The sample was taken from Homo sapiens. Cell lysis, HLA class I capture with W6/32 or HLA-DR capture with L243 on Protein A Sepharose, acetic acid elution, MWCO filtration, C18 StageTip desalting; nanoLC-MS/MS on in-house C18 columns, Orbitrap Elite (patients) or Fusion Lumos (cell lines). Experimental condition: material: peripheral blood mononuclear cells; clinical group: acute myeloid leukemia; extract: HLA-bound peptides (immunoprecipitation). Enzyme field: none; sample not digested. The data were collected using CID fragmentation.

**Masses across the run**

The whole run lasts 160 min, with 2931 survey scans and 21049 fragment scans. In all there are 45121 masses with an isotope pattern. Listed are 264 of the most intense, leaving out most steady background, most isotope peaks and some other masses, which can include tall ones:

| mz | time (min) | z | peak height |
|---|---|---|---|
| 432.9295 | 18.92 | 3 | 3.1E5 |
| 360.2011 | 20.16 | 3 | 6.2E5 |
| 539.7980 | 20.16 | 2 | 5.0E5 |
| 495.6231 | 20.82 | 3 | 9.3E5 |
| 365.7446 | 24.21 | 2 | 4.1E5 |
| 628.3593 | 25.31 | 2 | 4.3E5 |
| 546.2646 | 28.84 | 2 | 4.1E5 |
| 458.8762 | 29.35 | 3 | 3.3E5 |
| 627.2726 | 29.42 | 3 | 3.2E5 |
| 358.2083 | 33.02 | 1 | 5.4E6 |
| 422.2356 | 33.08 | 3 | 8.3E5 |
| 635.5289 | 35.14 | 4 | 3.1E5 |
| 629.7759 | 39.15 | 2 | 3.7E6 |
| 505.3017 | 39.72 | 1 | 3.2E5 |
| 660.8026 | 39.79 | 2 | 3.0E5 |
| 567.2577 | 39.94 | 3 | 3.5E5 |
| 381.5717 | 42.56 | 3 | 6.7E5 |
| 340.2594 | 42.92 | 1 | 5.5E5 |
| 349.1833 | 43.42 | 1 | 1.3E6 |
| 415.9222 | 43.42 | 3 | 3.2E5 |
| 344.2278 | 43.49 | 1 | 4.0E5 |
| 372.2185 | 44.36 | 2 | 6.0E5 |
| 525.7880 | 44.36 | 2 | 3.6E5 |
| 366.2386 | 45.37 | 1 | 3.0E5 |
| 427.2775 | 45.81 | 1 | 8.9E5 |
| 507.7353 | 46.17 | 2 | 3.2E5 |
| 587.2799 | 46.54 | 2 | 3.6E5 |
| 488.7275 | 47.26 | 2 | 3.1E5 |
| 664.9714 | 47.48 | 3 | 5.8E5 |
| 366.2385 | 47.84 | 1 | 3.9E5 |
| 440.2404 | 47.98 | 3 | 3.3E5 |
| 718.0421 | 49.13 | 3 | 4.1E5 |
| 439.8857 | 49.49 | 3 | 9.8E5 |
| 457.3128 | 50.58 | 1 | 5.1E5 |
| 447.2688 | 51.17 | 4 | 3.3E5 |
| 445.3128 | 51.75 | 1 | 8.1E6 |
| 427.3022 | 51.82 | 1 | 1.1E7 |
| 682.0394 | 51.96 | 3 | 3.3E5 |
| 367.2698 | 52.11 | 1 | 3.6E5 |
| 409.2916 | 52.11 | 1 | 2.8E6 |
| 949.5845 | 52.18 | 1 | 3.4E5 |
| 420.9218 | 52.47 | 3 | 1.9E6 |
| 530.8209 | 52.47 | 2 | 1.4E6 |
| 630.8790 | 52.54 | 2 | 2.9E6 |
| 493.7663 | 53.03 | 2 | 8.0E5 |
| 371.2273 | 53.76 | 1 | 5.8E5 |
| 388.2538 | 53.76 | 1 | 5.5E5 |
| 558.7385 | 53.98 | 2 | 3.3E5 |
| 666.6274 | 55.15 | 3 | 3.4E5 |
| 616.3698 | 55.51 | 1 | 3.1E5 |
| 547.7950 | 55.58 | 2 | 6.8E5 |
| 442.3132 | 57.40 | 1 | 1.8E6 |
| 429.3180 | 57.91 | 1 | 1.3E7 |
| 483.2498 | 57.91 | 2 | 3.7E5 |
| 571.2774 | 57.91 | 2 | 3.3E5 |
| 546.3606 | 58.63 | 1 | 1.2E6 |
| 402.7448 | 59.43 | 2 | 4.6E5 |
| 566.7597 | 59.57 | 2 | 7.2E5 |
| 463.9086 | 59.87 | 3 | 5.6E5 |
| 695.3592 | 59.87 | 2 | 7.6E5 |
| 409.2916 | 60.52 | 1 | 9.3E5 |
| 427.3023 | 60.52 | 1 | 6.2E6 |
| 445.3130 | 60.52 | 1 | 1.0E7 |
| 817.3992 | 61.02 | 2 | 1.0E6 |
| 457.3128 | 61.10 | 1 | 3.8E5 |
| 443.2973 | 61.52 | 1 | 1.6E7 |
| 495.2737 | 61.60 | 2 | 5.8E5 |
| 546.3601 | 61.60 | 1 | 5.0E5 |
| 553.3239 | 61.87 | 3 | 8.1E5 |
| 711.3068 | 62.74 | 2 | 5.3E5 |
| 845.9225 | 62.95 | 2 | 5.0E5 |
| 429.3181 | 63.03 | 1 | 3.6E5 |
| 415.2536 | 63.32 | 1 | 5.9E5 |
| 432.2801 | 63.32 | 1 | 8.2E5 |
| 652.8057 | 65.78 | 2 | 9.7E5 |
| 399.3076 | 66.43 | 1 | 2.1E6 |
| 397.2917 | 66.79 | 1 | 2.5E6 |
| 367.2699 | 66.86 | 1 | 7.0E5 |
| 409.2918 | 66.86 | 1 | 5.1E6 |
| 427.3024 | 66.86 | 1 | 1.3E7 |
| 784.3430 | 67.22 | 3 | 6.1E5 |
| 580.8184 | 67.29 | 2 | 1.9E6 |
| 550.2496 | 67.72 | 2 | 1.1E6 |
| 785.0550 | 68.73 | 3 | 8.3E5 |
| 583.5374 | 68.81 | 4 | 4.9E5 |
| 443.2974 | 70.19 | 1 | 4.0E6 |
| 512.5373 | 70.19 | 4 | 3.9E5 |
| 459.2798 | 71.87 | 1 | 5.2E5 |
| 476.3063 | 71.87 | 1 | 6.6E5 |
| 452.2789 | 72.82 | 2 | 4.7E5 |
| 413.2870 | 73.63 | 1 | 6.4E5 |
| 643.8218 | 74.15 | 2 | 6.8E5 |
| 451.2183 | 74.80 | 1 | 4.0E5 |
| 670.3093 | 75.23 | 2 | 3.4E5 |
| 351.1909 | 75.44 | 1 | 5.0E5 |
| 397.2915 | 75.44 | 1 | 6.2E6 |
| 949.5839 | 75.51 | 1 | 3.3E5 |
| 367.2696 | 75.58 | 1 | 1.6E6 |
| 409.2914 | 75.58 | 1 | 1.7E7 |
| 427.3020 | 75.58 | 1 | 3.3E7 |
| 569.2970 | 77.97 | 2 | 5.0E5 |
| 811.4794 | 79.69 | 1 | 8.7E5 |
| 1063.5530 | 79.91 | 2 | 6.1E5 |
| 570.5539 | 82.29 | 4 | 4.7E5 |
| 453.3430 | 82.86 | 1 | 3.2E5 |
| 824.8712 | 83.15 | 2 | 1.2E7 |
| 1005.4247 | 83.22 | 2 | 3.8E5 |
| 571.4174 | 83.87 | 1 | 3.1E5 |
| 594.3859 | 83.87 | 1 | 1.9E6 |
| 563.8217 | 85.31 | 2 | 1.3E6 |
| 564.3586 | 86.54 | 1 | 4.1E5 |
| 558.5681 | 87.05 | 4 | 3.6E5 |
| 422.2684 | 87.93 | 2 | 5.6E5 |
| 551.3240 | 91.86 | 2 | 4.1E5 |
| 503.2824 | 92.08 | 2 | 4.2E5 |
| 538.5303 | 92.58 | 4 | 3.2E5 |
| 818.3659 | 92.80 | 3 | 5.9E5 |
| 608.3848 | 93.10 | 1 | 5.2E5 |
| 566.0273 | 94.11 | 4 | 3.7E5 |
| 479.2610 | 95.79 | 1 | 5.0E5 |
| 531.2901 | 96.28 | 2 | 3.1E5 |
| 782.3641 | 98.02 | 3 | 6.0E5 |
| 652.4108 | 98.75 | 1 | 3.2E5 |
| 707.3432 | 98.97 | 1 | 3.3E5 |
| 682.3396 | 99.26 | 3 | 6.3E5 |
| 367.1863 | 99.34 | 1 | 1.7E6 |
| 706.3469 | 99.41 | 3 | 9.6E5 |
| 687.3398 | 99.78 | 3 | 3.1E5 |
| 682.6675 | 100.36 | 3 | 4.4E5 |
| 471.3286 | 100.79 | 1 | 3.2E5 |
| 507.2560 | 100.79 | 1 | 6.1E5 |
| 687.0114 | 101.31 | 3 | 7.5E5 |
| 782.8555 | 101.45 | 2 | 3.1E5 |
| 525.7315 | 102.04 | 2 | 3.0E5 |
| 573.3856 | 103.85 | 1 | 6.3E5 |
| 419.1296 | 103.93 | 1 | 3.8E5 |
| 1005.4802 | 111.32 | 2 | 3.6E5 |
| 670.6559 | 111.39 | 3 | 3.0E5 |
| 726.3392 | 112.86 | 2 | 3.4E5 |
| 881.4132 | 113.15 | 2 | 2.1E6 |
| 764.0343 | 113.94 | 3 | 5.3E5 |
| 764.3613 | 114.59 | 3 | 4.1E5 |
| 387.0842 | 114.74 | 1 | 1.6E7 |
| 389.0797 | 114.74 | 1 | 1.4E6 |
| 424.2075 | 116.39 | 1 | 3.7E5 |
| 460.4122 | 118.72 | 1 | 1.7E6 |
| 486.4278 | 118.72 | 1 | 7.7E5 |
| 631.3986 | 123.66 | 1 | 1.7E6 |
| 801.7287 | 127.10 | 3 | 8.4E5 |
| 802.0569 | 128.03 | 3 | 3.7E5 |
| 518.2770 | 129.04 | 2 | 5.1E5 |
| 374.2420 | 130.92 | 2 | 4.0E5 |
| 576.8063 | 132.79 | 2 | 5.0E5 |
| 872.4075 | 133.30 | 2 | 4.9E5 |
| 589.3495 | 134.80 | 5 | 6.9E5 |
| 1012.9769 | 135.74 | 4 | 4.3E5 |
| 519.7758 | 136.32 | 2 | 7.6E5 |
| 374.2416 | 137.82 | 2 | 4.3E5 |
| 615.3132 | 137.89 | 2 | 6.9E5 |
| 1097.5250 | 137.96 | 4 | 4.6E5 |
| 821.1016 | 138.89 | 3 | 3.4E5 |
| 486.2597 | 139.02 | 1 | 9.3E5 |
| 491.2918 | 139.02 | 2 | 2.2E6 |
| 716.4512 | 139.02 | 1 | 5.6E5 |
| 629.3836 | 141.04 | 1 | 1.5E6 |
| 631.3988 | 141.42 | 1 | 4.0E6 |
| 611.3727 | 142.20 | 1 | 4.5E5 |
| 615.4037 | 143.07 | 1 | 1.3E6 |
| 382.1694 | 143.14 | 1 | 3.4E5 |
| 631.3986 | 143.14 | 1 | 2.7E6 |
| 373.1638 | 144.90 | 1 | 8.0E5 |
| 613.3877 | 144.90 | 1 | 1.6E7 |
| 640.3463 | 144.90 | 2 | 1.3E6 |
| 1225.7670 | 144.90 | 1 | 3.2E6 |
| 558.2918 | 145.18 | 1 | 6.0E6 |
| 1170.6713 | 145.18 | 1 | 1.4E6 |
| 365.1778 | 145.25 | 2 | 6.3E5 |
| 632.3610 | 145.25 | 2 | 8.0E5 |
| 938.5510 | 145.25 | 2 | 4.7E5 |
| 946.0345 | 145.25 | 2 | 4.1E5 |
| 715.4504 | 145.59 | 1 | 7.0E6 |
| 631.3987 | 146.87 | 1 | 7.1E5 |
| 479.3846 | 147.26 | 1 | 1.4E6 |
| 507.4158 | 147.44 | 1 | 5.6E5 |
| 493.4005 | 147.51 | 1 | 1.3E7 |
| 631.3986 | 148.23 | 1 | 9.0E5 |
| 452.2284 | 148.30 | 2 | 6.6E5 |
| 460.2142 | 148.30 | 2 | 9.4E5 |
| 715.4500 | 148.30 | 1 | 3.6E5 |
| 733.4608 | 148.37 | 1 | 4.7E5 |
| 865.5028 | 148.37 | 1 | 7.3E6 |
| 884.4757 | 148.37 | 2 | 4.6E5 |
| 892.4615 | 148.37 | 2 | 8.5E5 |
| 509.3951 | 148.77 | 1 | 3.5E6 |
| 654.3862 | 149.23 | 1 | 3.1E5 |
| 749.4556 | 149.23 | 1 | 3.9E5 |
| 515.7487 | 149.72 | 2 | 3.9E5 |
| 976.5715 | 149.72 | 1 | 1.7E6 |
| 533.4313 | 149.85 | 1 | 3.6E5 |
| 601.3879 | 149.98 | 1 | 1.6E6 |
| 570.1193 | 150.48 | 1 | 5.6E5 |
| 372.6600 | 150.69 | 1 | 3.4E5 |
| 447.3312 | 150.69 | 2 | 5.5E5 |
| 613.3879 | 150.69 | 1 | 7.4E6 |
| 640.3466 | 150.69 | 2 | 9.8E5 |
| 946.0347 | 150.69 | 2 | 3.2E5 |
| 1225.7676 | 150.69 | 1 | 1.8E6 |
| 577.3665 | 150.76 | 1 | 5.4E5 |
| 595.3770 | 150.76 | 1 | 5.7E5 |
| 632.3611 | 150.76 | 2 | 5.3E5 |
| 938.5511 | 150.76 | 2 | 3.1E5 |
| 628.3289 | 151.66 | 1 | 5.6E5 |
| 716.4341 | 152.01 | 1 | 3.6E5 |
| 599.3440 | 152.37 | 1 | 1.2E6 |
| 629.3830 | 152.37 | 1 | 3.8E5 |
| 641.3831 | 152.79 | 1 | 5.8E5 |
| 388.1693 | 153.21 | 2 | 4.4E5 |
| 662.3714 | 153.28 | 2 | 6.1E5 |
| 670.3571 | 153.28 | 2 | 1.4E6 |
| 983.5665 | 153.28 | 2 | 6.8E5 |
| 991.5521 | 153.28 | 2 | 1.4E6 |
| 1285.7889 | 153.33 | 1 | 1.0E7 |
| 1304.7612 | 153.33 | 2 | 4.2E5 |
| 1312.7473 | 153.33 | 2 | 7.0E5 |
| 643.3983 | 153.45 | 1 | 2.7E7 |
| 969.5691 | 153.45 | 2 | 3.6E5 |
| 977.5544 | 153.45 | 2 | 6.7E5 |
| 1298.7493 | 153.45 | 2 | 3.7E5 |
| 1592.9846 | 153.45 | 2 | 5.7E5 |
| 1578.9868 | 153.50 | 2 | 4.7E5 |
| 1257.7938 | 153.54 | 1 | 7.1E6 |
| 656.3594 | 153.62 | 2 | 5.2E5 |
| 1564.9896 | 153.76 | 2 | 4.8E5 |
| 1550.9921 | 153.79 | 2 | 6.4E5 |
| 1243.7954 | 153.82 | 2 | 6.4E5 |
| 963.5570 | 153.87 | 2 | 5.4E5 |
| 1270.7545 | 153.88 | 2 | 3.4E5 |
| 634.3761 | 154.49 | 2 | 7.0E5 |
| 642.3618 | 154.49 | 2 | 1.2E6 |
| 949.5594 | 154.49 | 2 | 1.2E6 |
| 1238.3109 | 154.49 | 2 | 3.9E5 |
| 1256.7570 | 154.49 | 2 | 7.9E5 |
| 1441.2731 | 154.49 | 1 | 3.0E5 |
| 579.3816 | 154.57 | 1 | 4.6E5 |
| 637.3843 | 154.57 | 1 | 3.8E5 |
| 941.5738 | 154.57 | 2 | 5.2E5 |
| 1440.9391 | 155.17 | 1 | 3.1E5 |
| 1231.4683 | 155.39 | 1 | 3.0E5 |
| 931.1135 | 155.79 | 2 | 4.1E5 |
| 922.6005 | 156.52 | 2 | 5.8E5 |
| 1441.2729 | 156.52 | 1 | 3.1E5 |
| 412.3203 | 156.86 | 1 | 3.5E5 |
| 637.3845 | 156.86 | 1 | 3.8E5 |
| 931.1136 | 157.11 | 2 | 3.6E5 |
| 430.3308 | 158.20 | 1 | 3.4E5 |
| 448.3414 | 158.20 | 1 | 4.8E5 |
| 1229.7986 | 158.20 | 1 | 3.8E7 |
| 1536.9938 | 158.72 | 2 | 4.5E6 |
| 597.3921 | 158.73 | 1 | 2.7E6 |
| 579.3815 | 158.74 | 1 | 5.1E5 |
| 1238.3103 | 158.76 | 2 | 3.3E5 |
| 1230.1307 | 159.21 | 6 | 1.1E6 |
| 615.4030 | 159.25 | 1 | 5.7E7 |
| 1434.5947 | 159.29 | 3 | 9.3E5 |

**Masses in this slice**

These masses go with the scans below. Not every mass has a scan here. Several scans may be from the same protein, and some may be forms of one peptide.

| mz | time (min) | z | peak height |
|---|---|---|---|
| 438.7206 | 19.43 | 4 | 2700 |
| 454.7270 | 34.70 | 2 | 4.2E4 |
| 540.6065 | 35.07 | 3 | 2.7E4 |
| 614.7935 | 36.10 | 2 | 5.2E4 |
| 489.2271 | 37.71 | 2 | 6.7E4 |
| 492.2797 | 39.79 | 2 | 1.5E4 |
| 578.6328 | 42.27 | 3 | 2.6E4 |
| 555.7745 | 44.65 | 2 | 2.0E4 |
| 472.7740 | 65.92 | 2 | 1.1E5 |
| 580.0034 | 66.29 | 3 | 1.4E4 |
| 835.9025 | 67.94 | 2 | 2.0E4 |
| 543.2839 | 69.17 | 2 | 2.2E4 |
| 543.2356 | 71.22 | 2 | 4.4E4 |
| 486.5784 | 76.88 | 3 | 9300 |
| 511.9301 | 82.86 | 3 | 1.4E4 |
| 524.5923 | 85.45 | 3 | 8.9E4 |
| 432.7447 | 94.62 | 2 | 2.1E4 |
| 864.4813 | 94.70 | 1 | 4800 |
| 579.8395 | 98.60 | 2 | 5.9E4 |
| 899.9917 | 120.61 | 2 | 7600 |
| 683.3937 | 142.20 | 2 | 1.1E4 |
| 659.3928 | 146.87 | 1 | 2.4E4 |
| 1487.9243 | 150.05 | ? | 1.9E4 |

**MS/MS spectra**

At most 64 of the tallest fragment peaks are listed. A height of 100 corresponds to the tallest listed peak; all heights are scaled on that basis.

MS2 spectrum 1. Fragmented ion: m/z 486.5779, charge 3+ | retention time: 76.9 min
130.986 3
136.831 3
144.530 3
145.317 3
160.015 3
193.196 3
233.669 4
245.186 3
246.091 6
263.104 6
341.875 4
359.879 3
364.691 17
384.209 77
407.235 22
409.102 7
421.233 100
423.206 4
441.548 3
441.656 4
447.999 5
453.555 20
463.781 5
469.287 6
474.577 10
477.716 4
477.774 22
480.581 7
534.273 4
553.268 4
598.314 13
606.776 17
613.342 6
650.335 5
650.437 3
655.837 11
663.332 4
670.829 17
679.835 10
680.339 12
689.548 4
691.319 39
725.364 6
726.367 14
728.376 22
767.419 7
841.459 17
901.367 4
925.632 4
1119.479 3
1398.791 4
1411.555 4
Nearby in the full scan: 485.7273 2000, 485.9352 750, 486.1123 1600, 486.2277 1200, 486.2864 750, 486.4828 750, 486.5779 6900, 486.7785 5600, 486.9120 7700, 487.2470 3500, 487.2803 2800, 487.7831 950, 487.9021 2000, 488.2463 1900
Peptide call: FDKYHPGYFGKV [99%]
Assignments:
ion	m/z
b2	263.104
y7^2	384.209
b7^2	423.206
prec-18^3	480.581
y9^2	534.273
y10^2	598.314
b10^2	606.776
y5	613.342
internal PGYFGK	650.335
y11^2	655.837
a5	663.332
b11^2	670.829
b5	691.319
y7	767.419

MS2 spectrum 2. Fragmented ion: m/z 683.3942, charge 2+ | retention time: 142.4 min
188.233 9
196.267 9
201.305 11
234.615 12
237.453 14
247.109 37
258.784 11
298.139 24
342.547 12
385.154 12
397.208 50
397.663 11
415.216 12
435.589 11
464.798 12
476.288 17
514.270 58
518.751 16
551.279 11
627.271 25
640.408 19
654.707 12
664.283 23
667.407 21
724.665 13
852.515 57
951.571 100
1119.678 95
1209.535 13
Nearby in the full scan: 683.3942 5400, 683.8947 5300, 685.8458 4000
Peptide call: DLSVPLKVPGLPM [90%]
Assignments:
ion	m/z
y2	247.109
b3-18	298.139
b4-18	397.208
b4	415.216
y9^2	476.288
y5	514.270
b8	852.515
y9	951.571
b11	1119.678

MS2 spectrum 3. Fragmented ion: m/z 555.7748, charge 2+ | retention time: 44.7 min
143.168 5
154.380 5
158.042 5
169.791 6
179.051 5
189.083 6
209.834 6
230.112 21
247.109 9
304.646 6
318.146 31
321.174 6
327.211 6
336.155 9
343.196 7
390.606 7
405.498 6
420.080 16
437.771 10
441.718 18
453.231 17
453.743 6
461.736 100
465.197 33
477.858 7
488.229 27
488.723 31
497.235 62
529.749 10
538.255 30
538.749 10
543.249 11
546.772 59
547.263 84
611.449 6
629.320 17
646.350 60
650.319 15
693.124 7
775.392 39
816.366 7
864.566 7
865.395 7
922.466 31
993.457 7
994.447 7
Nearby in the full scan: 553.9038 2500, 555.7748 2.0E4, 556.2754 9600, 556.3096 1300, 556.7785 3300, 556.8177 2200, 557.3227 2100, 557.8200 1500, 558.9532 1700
Peptide call: TSFEGKTNQV [99%]
Assignments:
ion	m/z
b3-18	318.146
b3	336.155
y8^2	461.736
b4	465.197
b9-18^2	488.229
b9-17^2	488.723
b9^2	497.235
prec-18^2	546.772
prec-17^2	547.263
y6-17	629.320
y6	646.350
b6	650.319
y7	775.392
b8	865.395
y8	922.466
b9	993.457

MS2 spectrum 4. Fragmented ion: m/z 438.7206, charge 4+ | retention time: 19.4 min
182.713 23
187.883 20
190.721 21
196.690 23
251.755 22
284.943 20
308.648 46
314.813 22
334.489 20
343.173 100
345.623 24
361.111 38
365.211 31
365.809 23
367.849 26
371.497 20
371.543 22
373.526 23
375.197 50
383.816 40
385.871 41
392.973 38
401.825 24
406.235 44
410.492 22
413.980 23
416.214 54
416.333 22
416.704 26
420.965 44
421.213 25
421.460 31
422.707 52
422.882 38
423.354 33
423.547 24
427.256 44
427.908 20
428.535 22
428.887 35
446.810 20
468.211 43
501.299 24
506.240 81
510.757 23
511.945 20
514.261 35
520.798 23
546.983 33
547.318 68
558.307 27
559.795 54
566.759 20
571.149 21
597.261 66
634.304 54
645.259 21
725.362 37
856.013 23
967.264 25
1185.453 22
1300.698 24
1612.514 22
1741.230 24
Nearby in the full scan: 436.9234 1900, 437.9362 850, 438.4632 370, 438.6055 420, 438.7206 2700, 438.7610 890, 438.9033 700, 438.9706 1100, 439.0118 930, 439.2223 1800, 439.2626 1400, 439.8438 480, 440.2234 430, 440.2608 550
Peptide call: [Gln->pyro-Glu]-QAREEKHQKQMERA [90%]
Assignments:
ion	m/z
y5-18^2	308.648
y8^3	343.173
b9^3	373.526
y3	375.197
y9^3	385.871
b10^3	416.214
b7-18^2	422.707
y10^3	428.887
y4	506.240
y8^2	514.261
b9^2	559.795
b5	597.261
y5	634.304
b6	725.362

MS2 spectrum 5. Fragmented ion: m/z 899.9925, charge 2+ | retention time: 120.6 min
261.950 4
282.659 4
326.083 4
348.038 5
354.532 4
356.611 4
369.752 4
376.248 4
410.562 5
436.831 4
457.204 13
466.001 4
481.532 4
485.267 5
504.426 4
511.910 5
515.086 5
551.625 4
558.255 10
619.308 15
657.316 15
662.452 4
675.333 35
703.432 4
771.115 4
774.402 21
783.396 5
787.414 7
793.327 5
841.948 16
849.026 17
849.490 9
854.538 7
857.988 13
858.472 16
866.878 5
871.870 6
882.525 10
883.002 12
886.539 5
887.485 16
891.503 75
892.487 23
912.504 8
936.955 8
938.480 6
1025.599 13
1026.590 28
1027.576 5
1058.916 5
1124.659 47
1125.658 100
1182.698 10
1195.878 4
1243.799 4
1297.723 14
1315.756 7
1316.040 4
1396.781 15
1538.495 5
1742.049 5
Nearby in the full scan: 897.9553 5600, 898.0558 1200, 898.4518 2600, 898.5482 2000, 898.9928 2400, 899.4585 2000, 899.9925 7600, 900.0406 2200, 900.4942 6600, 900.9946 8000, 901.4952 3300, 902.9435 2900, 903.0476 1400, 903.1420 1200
Peptide call: ILEEGKEILVGDVGQTV [90%]
Assignments:
ion	m/z
b4	485.267
y7-18	657.316
y7	675.333
y8	774.402
y9	887.485
b8	912.504
b9	1025.599
b10	1124.659

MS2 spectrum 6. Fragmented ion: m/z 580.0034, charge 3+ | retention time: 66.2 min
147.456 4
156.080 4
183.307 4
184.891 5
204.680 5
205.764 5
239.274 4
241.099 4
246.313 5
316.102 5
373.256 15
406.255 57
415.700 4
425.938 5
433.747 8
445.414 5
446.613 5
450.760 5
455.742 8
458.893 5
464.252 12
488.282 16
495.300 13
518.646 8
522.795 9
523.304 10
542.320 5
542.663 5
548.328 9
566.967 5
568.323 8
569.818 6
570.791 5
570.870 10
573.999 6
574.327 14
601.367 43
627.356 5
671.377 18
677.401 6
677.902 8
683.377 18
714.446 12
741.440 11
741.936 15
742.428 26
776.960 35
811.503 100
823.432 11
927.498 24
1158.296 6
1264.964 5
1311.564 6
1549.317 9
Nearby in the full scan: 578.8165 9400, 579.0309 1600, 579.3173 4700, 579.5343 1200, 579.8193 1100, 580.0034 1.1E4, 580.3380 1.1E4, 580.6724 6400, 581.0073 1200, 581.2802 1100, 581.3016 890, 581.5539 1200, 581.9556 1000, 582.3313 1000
Peptide call: NAAKNKTGAAPIIDVVR [99%]
Assignments:
ion	m/z
y3	373.256
y7^2	406.255
b10-17^2	455.742
b10^2	464.252
y4	488.282
prec-18^3	573.999
prec-17^3	574.327
y5	601.367
b6	627.356
y13^2	677.401
y13^2+i	677.902
b14^2	683.377
y6	714.446
y14^2	741.440
y14^2+i	741.936
y15^2	776.960
y7	811.503
b10	927.498

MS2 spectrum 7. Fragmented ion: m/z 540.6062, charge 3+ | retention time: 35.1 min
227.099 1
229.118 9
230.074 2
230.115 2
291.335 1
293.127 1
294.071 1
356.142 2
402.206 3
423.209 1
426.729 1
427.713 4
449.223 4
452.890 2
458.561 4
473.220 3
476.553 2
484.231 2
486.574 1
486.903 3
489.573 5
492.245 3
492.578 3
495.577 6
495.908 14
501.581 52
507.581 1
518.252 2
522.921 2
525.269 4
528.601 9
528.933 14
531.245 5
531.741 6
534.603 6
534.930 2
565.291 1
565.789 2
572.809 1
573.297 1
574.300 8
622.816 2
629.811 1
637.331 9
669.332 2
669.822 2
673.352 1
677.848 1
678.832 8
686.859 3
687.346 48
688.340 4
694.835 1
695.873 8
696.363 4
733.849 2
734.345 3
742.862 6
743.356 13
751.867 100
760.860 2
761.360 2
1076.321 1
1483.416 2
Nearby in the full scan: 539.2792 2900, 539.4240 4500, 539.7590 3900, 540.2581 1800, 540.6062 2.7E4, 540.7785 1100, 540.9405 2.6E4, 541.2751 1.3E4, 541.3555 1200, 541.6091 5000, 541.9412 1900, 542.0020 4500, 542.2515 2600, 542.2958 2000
Peptide call: NDMKVRKSSTPEEV [90%]
Assignments:
ion	m/z
y2-18	229.118
b2	230.074
y4	473.220
prec-18^3	534.603
prec-17^3	534.930
b10-18^2	565.291
b10-17^2	565.789
b10^2	574.300
b11^2	622.816
b12-17^2	678.832
y12-18^2	686.859
b12^2	687.346
y12^2	695.873
b13-18^2	742.862
b13-17^2	743.356
b13^2	751.867

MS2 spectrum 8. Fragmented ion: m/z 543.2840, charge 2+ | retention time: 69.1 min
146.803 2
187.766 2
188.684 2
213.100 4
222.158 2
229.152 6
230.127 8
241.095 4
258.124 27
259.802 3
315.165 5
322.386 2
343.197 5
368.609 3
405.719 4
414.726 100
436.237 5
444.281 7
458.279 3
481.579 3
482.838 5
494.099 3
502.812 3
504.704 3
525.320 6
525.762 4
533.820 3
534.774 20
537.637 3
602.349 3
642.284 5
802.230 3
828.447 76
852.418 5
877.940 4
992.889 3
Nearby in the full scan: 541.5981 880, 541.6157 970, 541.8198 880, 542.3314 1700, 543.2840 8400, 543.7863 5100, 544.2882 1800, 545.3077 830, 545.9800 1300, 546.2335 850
Peptide call: WAPESAPLKS [90%]
Assignments:
ion	m/z
a2	230.127
b2	258.124
y8-18^2	405.719
y8^2	414.726
y4	444.281
prec-17^2	534.774
y6	602.349
b6	642.284
y8	828.447
b8	852.418

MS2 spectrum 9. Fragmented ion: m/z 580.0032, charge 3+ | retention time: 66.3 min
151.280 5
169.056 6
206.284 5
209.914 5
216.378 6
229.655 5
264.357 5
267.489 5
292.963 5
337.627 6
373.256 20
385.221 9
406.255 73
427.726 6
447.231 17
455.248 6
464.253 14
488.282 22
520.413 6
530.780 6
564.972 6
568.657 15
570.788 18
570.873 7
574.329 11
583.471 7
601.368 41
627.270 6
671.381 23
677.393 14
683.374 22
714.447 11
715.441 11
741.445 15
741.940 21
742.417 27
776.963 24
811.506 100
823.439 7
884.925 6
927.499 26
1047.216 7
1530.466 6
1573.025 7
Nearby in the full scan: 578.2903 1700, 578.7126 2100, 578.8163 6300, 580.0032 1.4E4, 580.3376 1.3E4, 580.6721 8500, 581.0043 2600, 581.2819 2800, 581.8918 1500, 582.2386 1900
The same precursor as scan 6 and at about the same time. Shared peaks include that scan's y4, y5, y6, y7, y7^2, y13^2, y14^2 and y15^2.
Peptide call: NAAKNKTGAAPIIDVVR [99%]
Assignments:
ion	m/z
y3	373.256
b4	385.221
y7^2	406.255
b10-18^2	455.248
b10^2	464.253
y4	488.282
prec-17^3	574.329
y5	601.368
y13^2	677.393
b14^2	683.374
y6	714.447
y14^2	741.445
y14^2+i	741.940
y15^2	776.963
y7	811.506
b10	927.499

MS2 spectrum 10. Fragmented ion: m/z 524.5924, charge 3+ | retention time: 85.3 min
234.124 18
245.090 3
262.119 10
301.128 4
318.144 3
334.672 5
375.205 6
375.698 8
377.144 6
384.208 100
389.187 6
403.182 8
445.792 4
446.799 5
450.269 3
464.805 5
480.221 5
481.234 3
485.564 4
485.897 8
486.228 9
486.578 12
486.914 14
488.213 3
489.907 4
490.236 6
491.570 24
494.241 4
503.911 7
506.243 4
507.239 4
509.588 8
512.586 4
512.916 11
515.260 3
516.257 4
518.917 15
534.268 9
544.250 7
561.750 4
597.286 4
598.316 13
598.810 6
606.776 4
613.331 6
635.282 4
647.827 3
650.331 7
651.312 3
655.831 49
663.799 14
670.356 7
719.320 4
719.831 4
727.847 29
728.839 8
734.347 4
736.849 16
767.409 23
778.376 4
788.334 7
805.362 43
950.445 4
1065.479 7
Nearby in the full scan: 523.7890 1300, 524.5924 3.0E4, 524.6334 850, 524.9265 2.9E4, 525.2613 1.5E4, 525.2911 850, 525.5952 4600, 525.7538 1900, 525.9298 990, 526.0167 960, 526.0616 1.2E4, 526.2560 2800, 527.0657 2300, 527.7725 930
Relative to scan 1, this peptide measures about 114.04 Da heavier. Recurring here: that scan's y5, y7, y7^2, y9^2, y10^2 and y11^2. Shifted by that mass, divided by the ion's charge: that scan's b2 to 377.144 (b3 here), b5 to 805.362 (b6 here), b7^2 to 480.221 (b8^2 here), b10^2 to 663.799 (b11^2 here), b11^2 to 727.847 (b12^2 here).
Peptide call: NFDKYHPGYFGKV [99%]
Assignments:
ion	m/z
a2	234.124
b2-17	245.090
b2	262.119
internal YH	301.128
internal PGY	318.144
y7-17^2	375.698
b3	377.144
y7^2	384.208
b6^2	403.182
y4	450.269
b8^2	480.221
y12^3	486.578
y12^3+i	486.914
b4-17	488.213
prec-17^3	518.917
y9^2	534.268
internal DKYH	544.250
b9^2	561.750
y10^2	598.316
y5	613.331
b10^2	635.282
internal PGYFGK	650.331
y11^2	655.831
b11^2	663.799
y6	670.356
b12^2	727.847
y7	767.409
b6-17	788.334
b6	805.362

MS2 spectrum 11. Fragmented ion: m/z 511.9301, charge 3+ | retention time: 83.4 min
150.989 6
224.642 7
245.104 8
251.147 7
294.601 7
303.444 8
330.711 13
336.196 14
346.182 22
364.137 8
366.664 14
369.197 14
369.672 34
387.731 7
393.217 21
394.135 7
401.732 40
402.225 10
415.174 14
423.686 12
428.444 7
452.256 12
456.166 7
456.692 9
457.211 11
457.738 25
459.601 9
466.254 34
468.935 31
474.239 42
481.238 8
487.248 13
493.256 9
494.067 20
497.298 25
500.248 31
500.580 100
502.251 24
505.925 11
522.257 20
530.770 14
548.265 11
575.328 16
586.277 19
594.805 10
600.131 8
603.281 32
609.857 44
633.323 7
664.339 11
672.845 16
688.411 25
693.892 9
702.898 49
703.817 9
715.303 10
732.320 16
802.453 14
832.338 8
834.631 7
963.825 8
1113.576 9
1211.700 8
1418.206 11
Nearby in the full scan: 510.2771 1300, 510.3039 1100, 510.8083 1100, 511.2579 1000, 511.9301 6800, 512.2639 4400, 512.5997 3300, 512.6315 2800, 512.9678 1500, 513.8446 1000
Peptide call: no confident match
Several fragments fit a peptide of similar m/z: LHLPNLNEEQRNG, charge 3, m/z 511.93; its peaks: y3 346.182, y4 474.239, b5 575.328, y5 603.281, b6 688.411, b7 802.453

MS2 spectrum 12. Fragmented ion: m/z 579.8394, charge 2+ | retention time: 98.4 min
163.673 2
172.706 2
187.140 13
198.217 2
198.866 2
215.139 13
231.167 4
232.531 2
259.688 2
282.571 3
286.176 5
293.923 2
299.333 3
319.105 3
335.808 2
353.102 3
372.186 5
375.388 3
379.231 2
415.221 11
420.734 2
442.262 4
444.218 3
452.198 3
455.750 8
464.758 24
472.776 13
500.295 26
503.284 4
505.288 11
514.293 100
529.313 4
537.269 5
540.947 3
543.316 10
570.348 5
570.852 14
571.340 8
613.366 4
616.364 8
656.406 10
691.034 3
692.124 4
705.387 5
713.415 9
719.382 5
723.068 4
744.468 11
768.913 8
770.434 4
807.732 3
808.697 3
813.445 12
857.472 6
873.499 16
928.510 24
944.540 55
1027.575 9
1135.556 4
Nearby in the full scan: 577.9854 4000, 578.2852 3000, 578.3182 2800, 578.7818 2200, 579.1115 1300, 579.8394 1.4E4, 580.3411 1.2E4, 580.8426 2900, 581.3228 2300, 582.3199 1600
Peptide call: TLAEKLGGSAVI [99%]
Assignments:
ion	m/z
b2	215.139
y2	231.167
b3	286.176
b4	415.221
b9-17^2	420.734
internal LAEK	442.262
b10-18^2	455.750
b10^2	464.758
y10^2	472.776
y6	503.284
b11-18^2	505.288
b11^2	514.293
y11^2	529.313
b5	543.316
y7	616.364
b6	656.406
b7	713.415
y8	744.468
b8	770.434
b9	857.472
y9	873.499
b10	928.510
y10	944.540
b11	1027.575

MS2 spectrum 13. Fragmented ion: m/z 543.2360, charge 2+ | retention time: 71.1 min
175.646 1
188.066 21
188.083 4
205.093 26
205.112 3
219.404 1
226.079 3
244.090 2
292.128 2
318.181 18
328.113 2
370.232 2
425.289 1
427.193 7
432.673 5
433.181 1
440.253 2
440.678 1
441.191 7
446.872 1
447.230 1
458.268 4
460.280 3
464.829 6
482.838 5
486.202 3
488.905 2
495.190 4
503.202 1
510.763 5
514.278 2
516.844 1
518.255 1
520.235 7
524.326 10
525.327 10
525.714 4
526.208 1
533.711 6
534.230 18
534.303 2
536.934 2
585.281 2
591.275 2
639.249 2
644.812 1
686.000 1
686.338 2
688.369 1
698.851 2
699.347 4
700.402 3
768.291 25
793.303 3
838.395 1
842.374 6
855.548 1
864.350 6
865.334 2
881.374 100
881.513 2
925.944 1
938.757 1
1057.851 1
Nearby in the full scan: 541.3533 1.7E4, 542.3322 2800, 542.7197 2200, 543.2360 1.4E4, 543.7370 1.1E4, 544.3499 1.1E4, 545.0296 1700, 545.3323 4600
Peptide call: NENHSGELW [99%]
Assignments:
ion	m/z
y1	205.093
b2-18	226.079
b2	244.090
y2	318.181
b8-17^2	432.673
b8^2	441.191
y3	447.230
b4	495.190
prec-18^2	534.230
y5	591.275
b6	639.249
b7	768.291
y7	842.374
b8-17	864.350
b8	881.374

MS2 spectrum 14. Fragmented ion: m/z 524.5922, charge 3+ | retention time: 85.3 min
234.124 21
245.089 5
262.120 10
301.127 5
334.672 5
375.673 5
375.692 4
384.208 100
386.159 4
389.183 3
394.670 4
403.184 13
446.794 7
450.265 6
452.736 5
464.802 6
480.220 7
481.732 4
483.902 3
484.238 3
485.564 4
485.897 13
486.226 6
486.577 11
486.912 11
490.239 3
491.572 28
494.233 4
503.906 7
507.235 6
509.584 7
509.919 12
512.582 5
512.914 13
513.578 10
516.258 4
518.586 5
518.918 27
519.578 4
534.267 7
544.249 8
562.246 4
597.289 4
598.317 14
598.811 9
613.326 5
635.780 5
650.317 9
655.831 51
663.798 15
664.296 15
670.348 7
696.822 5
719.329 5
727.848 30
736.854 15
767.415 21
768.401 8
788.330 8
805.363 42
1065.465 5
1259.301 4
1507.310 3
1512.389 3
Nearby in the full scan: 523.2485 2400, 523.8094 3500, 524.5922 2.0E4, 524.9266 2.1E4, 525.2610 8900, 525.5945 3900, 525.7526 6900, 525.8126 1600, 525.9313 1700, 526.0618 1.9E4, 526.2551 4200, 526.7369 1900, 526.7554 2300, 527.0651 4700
The same precursor as scan 10 and at about the same time. Shared peaks include that scan's y5, y6, y7, y7^2, y9^2, y10^2, y11^2 and y12^3.
Peptide call: NFDKYHPGYFGKV [99%]
Assignments:
ion	m/z
a2	234.124
b2-17	245.089
b2	262.120
internal YH	301.127
y7-17^2	375.692
y7^2	384.208
b6-17^2	394.670
b6^2	403.184
y4	450.265
y8^2	452.736
b8^2	480.220
y12^3	486.577
y12^3+i	486.912
prec-18^3	518.586
prec-17^3	518.918
y9^2	534.267
internal DKYH	544.249
y10^2	598.317
y5	613.326
y11^2	655.831
b11^2	663.798
b11^2+i	664.296
y6	670.348
b12-17^2	719.329
b12^2	727.848
y7	767.415
b6-17	788.330
b6	805.363

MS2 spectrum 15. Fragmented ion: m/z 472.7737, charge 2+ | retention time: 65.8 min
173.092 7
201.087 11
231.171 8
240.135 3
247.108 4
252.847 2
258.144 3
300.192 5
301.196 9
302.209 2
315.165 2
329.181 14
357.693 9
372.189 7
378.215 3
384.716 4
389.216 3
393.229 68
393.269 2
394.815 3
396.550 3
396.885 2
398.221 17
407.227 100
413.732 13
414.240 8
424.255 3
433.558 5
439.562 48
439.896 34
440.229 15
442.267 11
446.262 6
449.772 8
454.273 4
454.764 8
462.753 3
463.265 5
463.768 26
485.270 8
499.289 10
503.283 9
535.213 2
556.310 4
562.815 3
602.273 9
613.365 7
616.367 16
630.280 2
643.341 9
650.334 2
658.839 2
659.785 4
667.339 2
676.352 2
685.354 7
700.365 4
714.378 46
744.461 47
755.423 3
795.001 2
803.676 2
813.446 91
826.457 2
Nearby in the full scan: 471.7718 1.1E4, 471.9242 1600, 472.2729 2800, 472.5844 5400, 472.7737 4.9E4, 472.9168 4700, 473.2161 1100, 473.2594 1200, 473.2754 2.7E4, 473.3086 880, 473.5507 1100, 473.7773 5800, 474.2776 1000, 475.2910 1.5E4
Relative to scan 12, this peptide measures about 214.13 Da lighter. The peaks in common include scan 12's y2, y6, y7 and y8. Shifted by that mass: scan 12's b4 to 201.087 (b2 here), b5 to 329.181 (b3 here), b6 to 442.267 (b4 here), b7 to 499.289 (b5 here), b8 to 556.310 (b6 here).
Peptide call: AEKLGGSAVI [99%]
Assignments:
ion	m/z
a2	173.092
b2	201.087
y2	231.171
internal EK-18	240.135
internal EK	258.144
y3	302.209
internal LGGS	315.165
b3	329.181
b8^2	357.693
b9-18^2	398.221
b9^2	407.227
b4-18	424.255
b4	442.267
y5	446.262
prec-18^2	463.768
y6-18	485.270
b5	499.289
y6	503.283
b6	556.310
y7	616.367
b7	643.341
b8	714.378
y8	744.461
b9	813.446

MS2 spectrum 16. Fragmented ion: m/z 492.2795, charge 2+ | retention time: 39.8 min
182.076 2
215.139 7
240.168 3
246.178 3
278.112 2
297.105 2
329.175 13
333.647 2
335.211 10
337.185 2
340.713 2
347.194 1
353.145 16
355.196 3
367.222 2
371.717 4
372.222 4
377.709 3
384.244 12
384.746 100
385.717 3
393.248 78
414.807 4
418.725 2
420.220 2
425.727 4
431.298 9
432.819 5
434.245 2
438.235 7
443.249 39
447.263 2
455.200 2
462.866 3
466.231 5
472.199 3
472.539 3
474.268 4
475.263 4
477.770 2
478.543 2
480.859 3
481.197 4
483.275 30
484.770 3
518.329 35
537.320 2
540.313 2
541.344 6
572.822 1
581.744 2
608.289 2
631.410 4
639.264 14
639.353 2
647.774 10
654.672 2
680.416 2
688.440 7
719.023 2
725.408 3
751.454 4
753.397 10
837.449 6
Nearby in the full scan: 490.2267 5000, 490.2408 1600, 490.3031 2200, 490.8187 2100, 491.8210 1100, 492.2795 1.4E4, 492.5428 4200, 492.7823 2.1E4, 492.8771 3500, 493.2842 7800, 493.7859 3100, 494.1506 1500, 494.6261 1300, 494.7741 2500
Peptide call: [Gln->pyro-Glu]-QSPGLSGKVK [99%]
Assignments:
ion	m/z
y2	246.178
b3-18	278.112
b4	353.145
internal SPGL	355.196
internal SGKV	372.222
y8-18^2	384.244
y8^2	393.248
y4	431.298
a5	438.235
b5	466.231
prec-18^2	483.275
y5	518.329
internal PGLSGK	540.313
y6	631.410
y7	688.440
b9	837.449

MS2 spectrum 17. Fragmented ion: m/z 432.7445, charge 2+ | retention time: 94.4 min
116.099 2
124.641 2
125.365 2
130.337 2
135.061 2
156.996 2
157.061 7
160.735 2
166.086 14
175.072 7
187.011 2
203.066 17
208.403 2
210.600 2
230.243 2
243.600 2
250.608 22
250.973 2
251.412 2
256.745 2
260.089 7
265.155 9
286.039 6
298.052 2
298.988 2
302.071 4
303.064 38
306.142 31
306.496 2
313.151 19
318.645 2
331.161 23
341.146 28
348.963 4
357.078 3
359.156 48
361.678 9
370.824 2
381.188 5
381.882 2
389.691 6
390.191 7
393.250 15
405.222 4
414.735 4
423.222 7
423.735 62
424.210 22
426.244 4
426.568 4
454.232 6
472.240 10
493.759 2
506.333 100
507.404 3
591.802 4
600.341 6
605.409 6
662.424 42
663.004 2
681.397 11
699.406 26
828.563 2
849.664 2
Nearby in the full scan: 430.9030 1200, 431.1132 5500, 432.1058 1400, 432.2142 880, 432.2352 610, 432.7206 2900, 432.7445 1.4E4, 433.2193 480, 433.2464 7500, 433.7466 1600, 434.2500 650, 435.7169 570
Peptide call: SDGVIKVF [99%]
Assignments:
ion	m/z
y1	166.086
a2	175.072
b2	203.066
b3	260.089
y2	265.155
a4	331.161
b4-18	341.146
b4	359.156
y3	393.250
prec-18^2	423.735
b5-18	454.232
b5	472.240
y4	506.333
b6	600.341
y5	605.409
y6	662.424
b7-18	681.397
b7	699.406

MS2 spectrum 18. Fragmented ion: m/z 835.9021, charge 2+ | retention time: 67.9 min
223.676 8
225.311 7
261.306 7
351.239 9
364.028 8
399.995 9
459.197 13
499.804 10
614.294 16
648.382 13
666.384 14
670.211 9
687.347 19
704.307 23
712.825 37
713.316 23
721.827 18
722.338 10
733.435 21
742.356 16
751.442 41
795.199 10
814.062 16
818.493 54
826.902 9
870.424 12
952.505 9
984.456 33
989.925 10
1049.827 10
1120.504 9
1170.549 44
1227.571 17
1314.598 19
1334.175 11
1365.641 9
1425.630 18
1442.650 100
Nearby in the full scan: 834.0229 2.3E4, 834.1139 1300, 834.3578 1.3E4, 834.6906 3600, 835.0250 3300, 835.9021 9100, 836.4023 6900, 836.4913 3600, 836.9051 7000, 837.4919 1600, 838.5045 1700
Peptide call: RQTNNQQNWGSQPI [99%]
Assignments:
ion	m/z
internal WGSQ	459.197
b5	614.294
y6	687.347
b12-18^2	712.825
b12-17^2	713.316
b12^2	721.827
b6	742.356
prec-18^2	826.902
b7	870.424
b8	984.456
b9	1170.549
b10	1227.571
b11	1314.598
b12-17	1425.630
b12	1442.650

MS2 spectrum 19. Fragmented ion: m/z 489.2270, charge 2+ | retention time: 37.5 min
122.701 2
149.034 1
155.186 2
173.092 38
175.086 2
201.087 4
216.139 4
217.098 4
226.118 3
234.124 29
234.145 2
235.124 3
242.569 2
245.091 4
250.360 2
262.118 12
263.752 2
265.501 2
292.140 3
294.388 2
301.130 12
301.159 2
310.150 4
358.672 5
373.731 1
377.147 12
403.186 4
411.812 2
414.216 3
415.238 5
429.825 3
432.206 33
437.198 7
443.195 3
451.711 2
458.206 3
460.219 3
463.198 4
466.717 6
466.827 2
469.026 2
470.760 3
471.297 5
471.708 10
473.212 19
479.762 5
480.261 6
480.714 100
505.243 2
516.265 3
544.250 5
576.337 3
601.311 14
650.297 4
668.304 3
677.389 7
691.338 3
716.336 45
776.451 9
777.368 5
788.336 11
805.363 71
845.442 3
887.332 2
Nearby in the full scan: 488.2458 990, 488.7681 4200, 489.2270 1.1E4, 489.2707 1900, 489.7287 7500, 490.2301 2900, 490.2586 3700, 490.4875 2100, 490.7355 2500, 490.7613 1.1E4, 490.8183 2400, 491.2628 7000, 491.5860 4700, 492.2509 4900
Compared with scan 14, the neutral mass is about 594.32 Da lighter. Recurring here: scan 14's b2, b6 and b6^2. Moved by the same mass, divided by the ion's charge: scan 14's y10^2 to 301.159 (y5^2 here), y11^2 to 358.672 (y6^2 here).
Peptide call: NFDKYHPG [99%]
Assignments:
ion	m/z
y2	173.092
a2	234.124
b2-17	245.091
b2	262.118
y3-18	292.140
internal YH	301.130
y5^2	301.159
y3	310.150
y6^2	358.672
b3	377.147
b6^2	403.186
y7^2	432.206
b7-17^2	443.195
b7^2	451.711
y4	473.212
prec-17^2	480.714
b4	505.243
internal DKYH	544.250
y5	601.311
b5-18	650.297
b5	668.304
y6	716.336
a6	777.368
b6-17	788.336
b6	805.363

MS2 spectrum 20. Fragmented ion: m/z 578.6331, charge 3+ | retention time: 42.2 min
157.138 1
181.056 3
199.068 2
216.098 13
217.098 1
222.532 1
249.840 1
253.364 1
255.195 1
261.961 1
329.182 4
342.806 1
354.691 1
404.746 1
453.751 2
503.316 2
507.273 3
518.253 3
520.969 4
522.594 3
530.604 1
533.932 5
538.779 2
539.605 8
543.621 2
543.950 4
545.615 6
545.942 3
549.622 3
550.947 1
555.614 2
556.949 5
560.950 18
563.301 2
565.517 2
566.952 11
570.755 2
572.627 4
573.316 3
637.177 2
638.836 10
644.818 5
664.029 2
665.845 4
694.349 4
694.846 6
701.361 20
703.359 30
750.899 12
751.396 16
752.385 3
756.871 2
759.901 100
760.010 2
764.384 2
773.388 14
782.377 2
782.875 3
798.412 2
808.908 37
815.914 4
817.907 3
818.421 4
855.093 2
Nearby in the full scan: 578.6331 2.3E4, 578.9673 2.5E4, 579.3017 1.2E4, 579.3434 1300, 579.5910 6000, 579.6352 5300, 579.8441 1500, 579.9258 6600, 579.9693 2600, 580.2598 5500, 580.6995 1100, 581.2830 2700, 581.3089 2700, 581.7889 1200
Peptide call: SQLEMARQKKESEAV [90%]
Assignments:
ion	m/z
b2	216.098
b3	329.182
y14^3	549.622
prec-18^3	572.627
y10^2	573.316
y11^2	638.836
y12-18^2	694.349
y12-17^2	694.846
y12^2	703.359
y13-18^2	750.899
y13-18^2+i	751.396
y13^2	759.901
b13-18^2	764.384
b13^2	773.388
b14^2	808.908

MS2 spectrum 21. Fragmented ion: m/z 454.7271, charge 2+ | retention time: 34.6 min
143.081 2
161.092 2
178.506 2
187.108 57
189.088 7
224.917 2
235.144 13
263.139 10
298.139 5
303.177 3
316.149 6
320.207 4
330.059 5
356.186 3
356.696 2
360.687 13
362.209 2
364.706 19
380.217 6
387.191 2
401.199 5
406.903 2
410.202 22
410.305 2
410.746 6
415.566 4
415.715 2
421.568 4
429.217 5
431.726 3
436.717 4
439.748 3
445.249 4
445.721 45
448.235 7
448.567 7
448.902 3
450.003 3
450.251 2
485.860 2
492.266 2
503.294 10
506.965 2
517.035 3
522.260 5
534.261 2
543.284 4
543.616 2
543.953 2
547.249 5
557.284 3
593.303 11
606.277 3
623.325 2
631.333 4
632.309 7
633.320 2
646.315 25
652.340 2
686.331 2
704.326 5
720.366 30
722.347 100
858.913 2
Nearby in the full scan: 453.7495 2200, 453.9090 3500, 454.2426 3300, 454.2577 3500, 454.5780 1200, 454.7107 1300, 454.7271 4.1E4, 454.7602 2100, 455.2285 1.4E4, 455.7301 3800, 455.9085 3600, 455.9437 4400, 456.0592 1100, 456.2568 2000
Peptide call: STPHVAEPA [99%]
Assignments:
ion	m/z
a2	161.092
y2	187.108
b2	189.088
y3-18	298.139
y3	316.149
y7^2	360.687
y4	387.191
b8-18^2	401.199
b8^2	410.202
prec-18^2	445.721
b6	593.303
y7	720.366
b7	722.347

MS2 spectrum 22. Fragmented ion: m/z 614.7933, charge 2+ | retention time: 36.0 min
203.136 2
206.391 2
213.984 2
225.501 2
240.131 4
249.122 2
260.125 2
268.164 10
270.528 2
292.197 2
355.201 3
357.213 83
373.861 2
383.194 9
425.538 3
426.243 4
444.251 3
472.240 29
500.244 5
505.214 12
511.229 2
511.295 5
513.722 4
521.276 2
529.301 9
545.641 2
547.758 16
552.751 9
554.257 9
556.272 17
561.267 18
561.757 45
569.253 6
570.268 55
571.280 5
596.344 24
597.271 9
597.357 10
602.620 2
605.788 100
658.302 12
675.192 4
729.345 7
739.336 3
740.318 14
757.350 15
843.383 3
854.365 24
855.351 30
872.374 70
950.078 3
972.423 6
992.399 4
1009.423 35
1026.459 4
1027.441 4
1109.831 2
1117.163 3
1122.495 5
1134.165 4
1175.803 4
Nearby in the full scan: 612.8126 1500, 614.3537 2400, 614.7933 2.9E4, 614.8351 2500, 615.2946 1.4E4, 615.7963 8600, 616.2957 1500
Peptide call: QKENAGEDPGLA [99%]
Assignments:
ion	m/z
y2	203.136
b2-17	240.131
internal PGL	268.164
y4	357.213
internal DPGL	383.194
y5	472.240
b4	500.244
b10-17^2	505.214
b10^2	513.722
b5-17	554.257
b11-18^2	561.267
b11-17^2	561.757
b11^2	570.268
b5	571.280
prec-18^2	605.788
y7	658.302
y8	729.345
b7-18	739.336
b7-17	740.318
b7	757.350
y9	843.383
b8-18	854.365
b8-17	855.351
b8	872.374
y10	972.423
b10-17	1009.423
b10	1026.459
b11-17	1122.495

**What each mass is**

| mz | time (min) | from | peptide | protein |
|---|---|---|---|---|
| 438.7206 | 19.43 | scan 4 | [Gln->pyro-Glu]-QAREEKHQKQMERA | MSN |
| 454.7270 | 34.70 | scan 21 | STPHVAEPA | MSN |
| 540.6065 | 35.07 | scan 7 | NDMKVRKSSTPEEV | CFL1 |
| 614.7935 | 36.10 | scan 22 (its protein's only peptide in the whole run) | QKENAGEDPGLA | DCD, a contaminant (rests on one peptide) |
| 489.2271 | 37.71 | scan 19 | NFDKYHPG | RPL27A |
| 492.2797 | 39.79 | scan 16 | [Gln->pyro-Glu]-QSPGLSGKVK | FLII |
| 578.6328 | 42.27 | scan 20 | SQLEMARQKKESEAV | MSN |
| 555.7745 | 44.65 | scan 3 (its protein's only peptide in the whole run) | TSFEGKTNQV | RUFY1 (rests on one peptide) |
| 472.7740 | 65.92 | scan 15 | AEKLGGSAVI | CFL1 |
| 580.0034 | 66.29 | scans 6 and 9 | NAAKNKTGAAPIIDVVR | RPL27A |
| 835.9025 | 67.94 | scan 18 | RQTNNQQNWGSQPI | HNRNPR |
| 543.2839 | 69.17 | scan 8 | WAPESAPLKS | CFL1 (or a close relative) |
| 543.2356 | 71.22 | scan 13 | NENHSGELW | ILK |
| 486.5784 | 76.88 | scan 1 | FDKYHPGYFGKV | RPL27A |
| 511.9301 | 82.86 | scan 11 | unassigned | - |
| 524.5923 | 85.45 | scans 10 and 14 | NFDKYHPGYFGKV | RPL27A |
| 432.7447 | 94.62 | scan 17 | SDGVIKVF | CFL1 |
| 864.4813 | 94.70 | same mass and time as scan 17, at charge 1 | SDGVIKVF | CFL1 |
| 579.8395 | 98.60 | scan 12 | TLAEKLGGSAVI | CFL1 |
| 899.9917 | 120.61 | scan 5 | ILEEGKEILVGDVGQTV | CFL1 |
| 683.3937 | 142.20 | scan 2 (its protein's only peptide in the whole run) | DLSVPLKVPGLPM | AP3D1 (rests on one peptide) |
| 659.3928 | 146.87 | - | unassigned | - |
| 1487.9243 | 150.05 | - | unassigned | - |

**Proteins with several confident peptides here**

- Scans 1, 6, 9, 10, 14 and 19: 4 peptides of Large ribosomal subunit protein uL15 (RPL27A, P46776). These scans cover residues 44-56 and 89-105 of its 148 residues.
- Scans 4, 20 and 21: 3 peptides of Moesin (MSN, P26038). These scans cover residues 308-321, 429-443 and 468-476 of its 577 residues.
- Scans 5, 7, 8, 12, 15 and 17: 6 peptides of Cofilin-1 (CFL1, P23528). These scans cover residues 8-29, 48-64, 104-113 and 148-159 of its 166 residues. 1 of the peptides could also come from a close relative.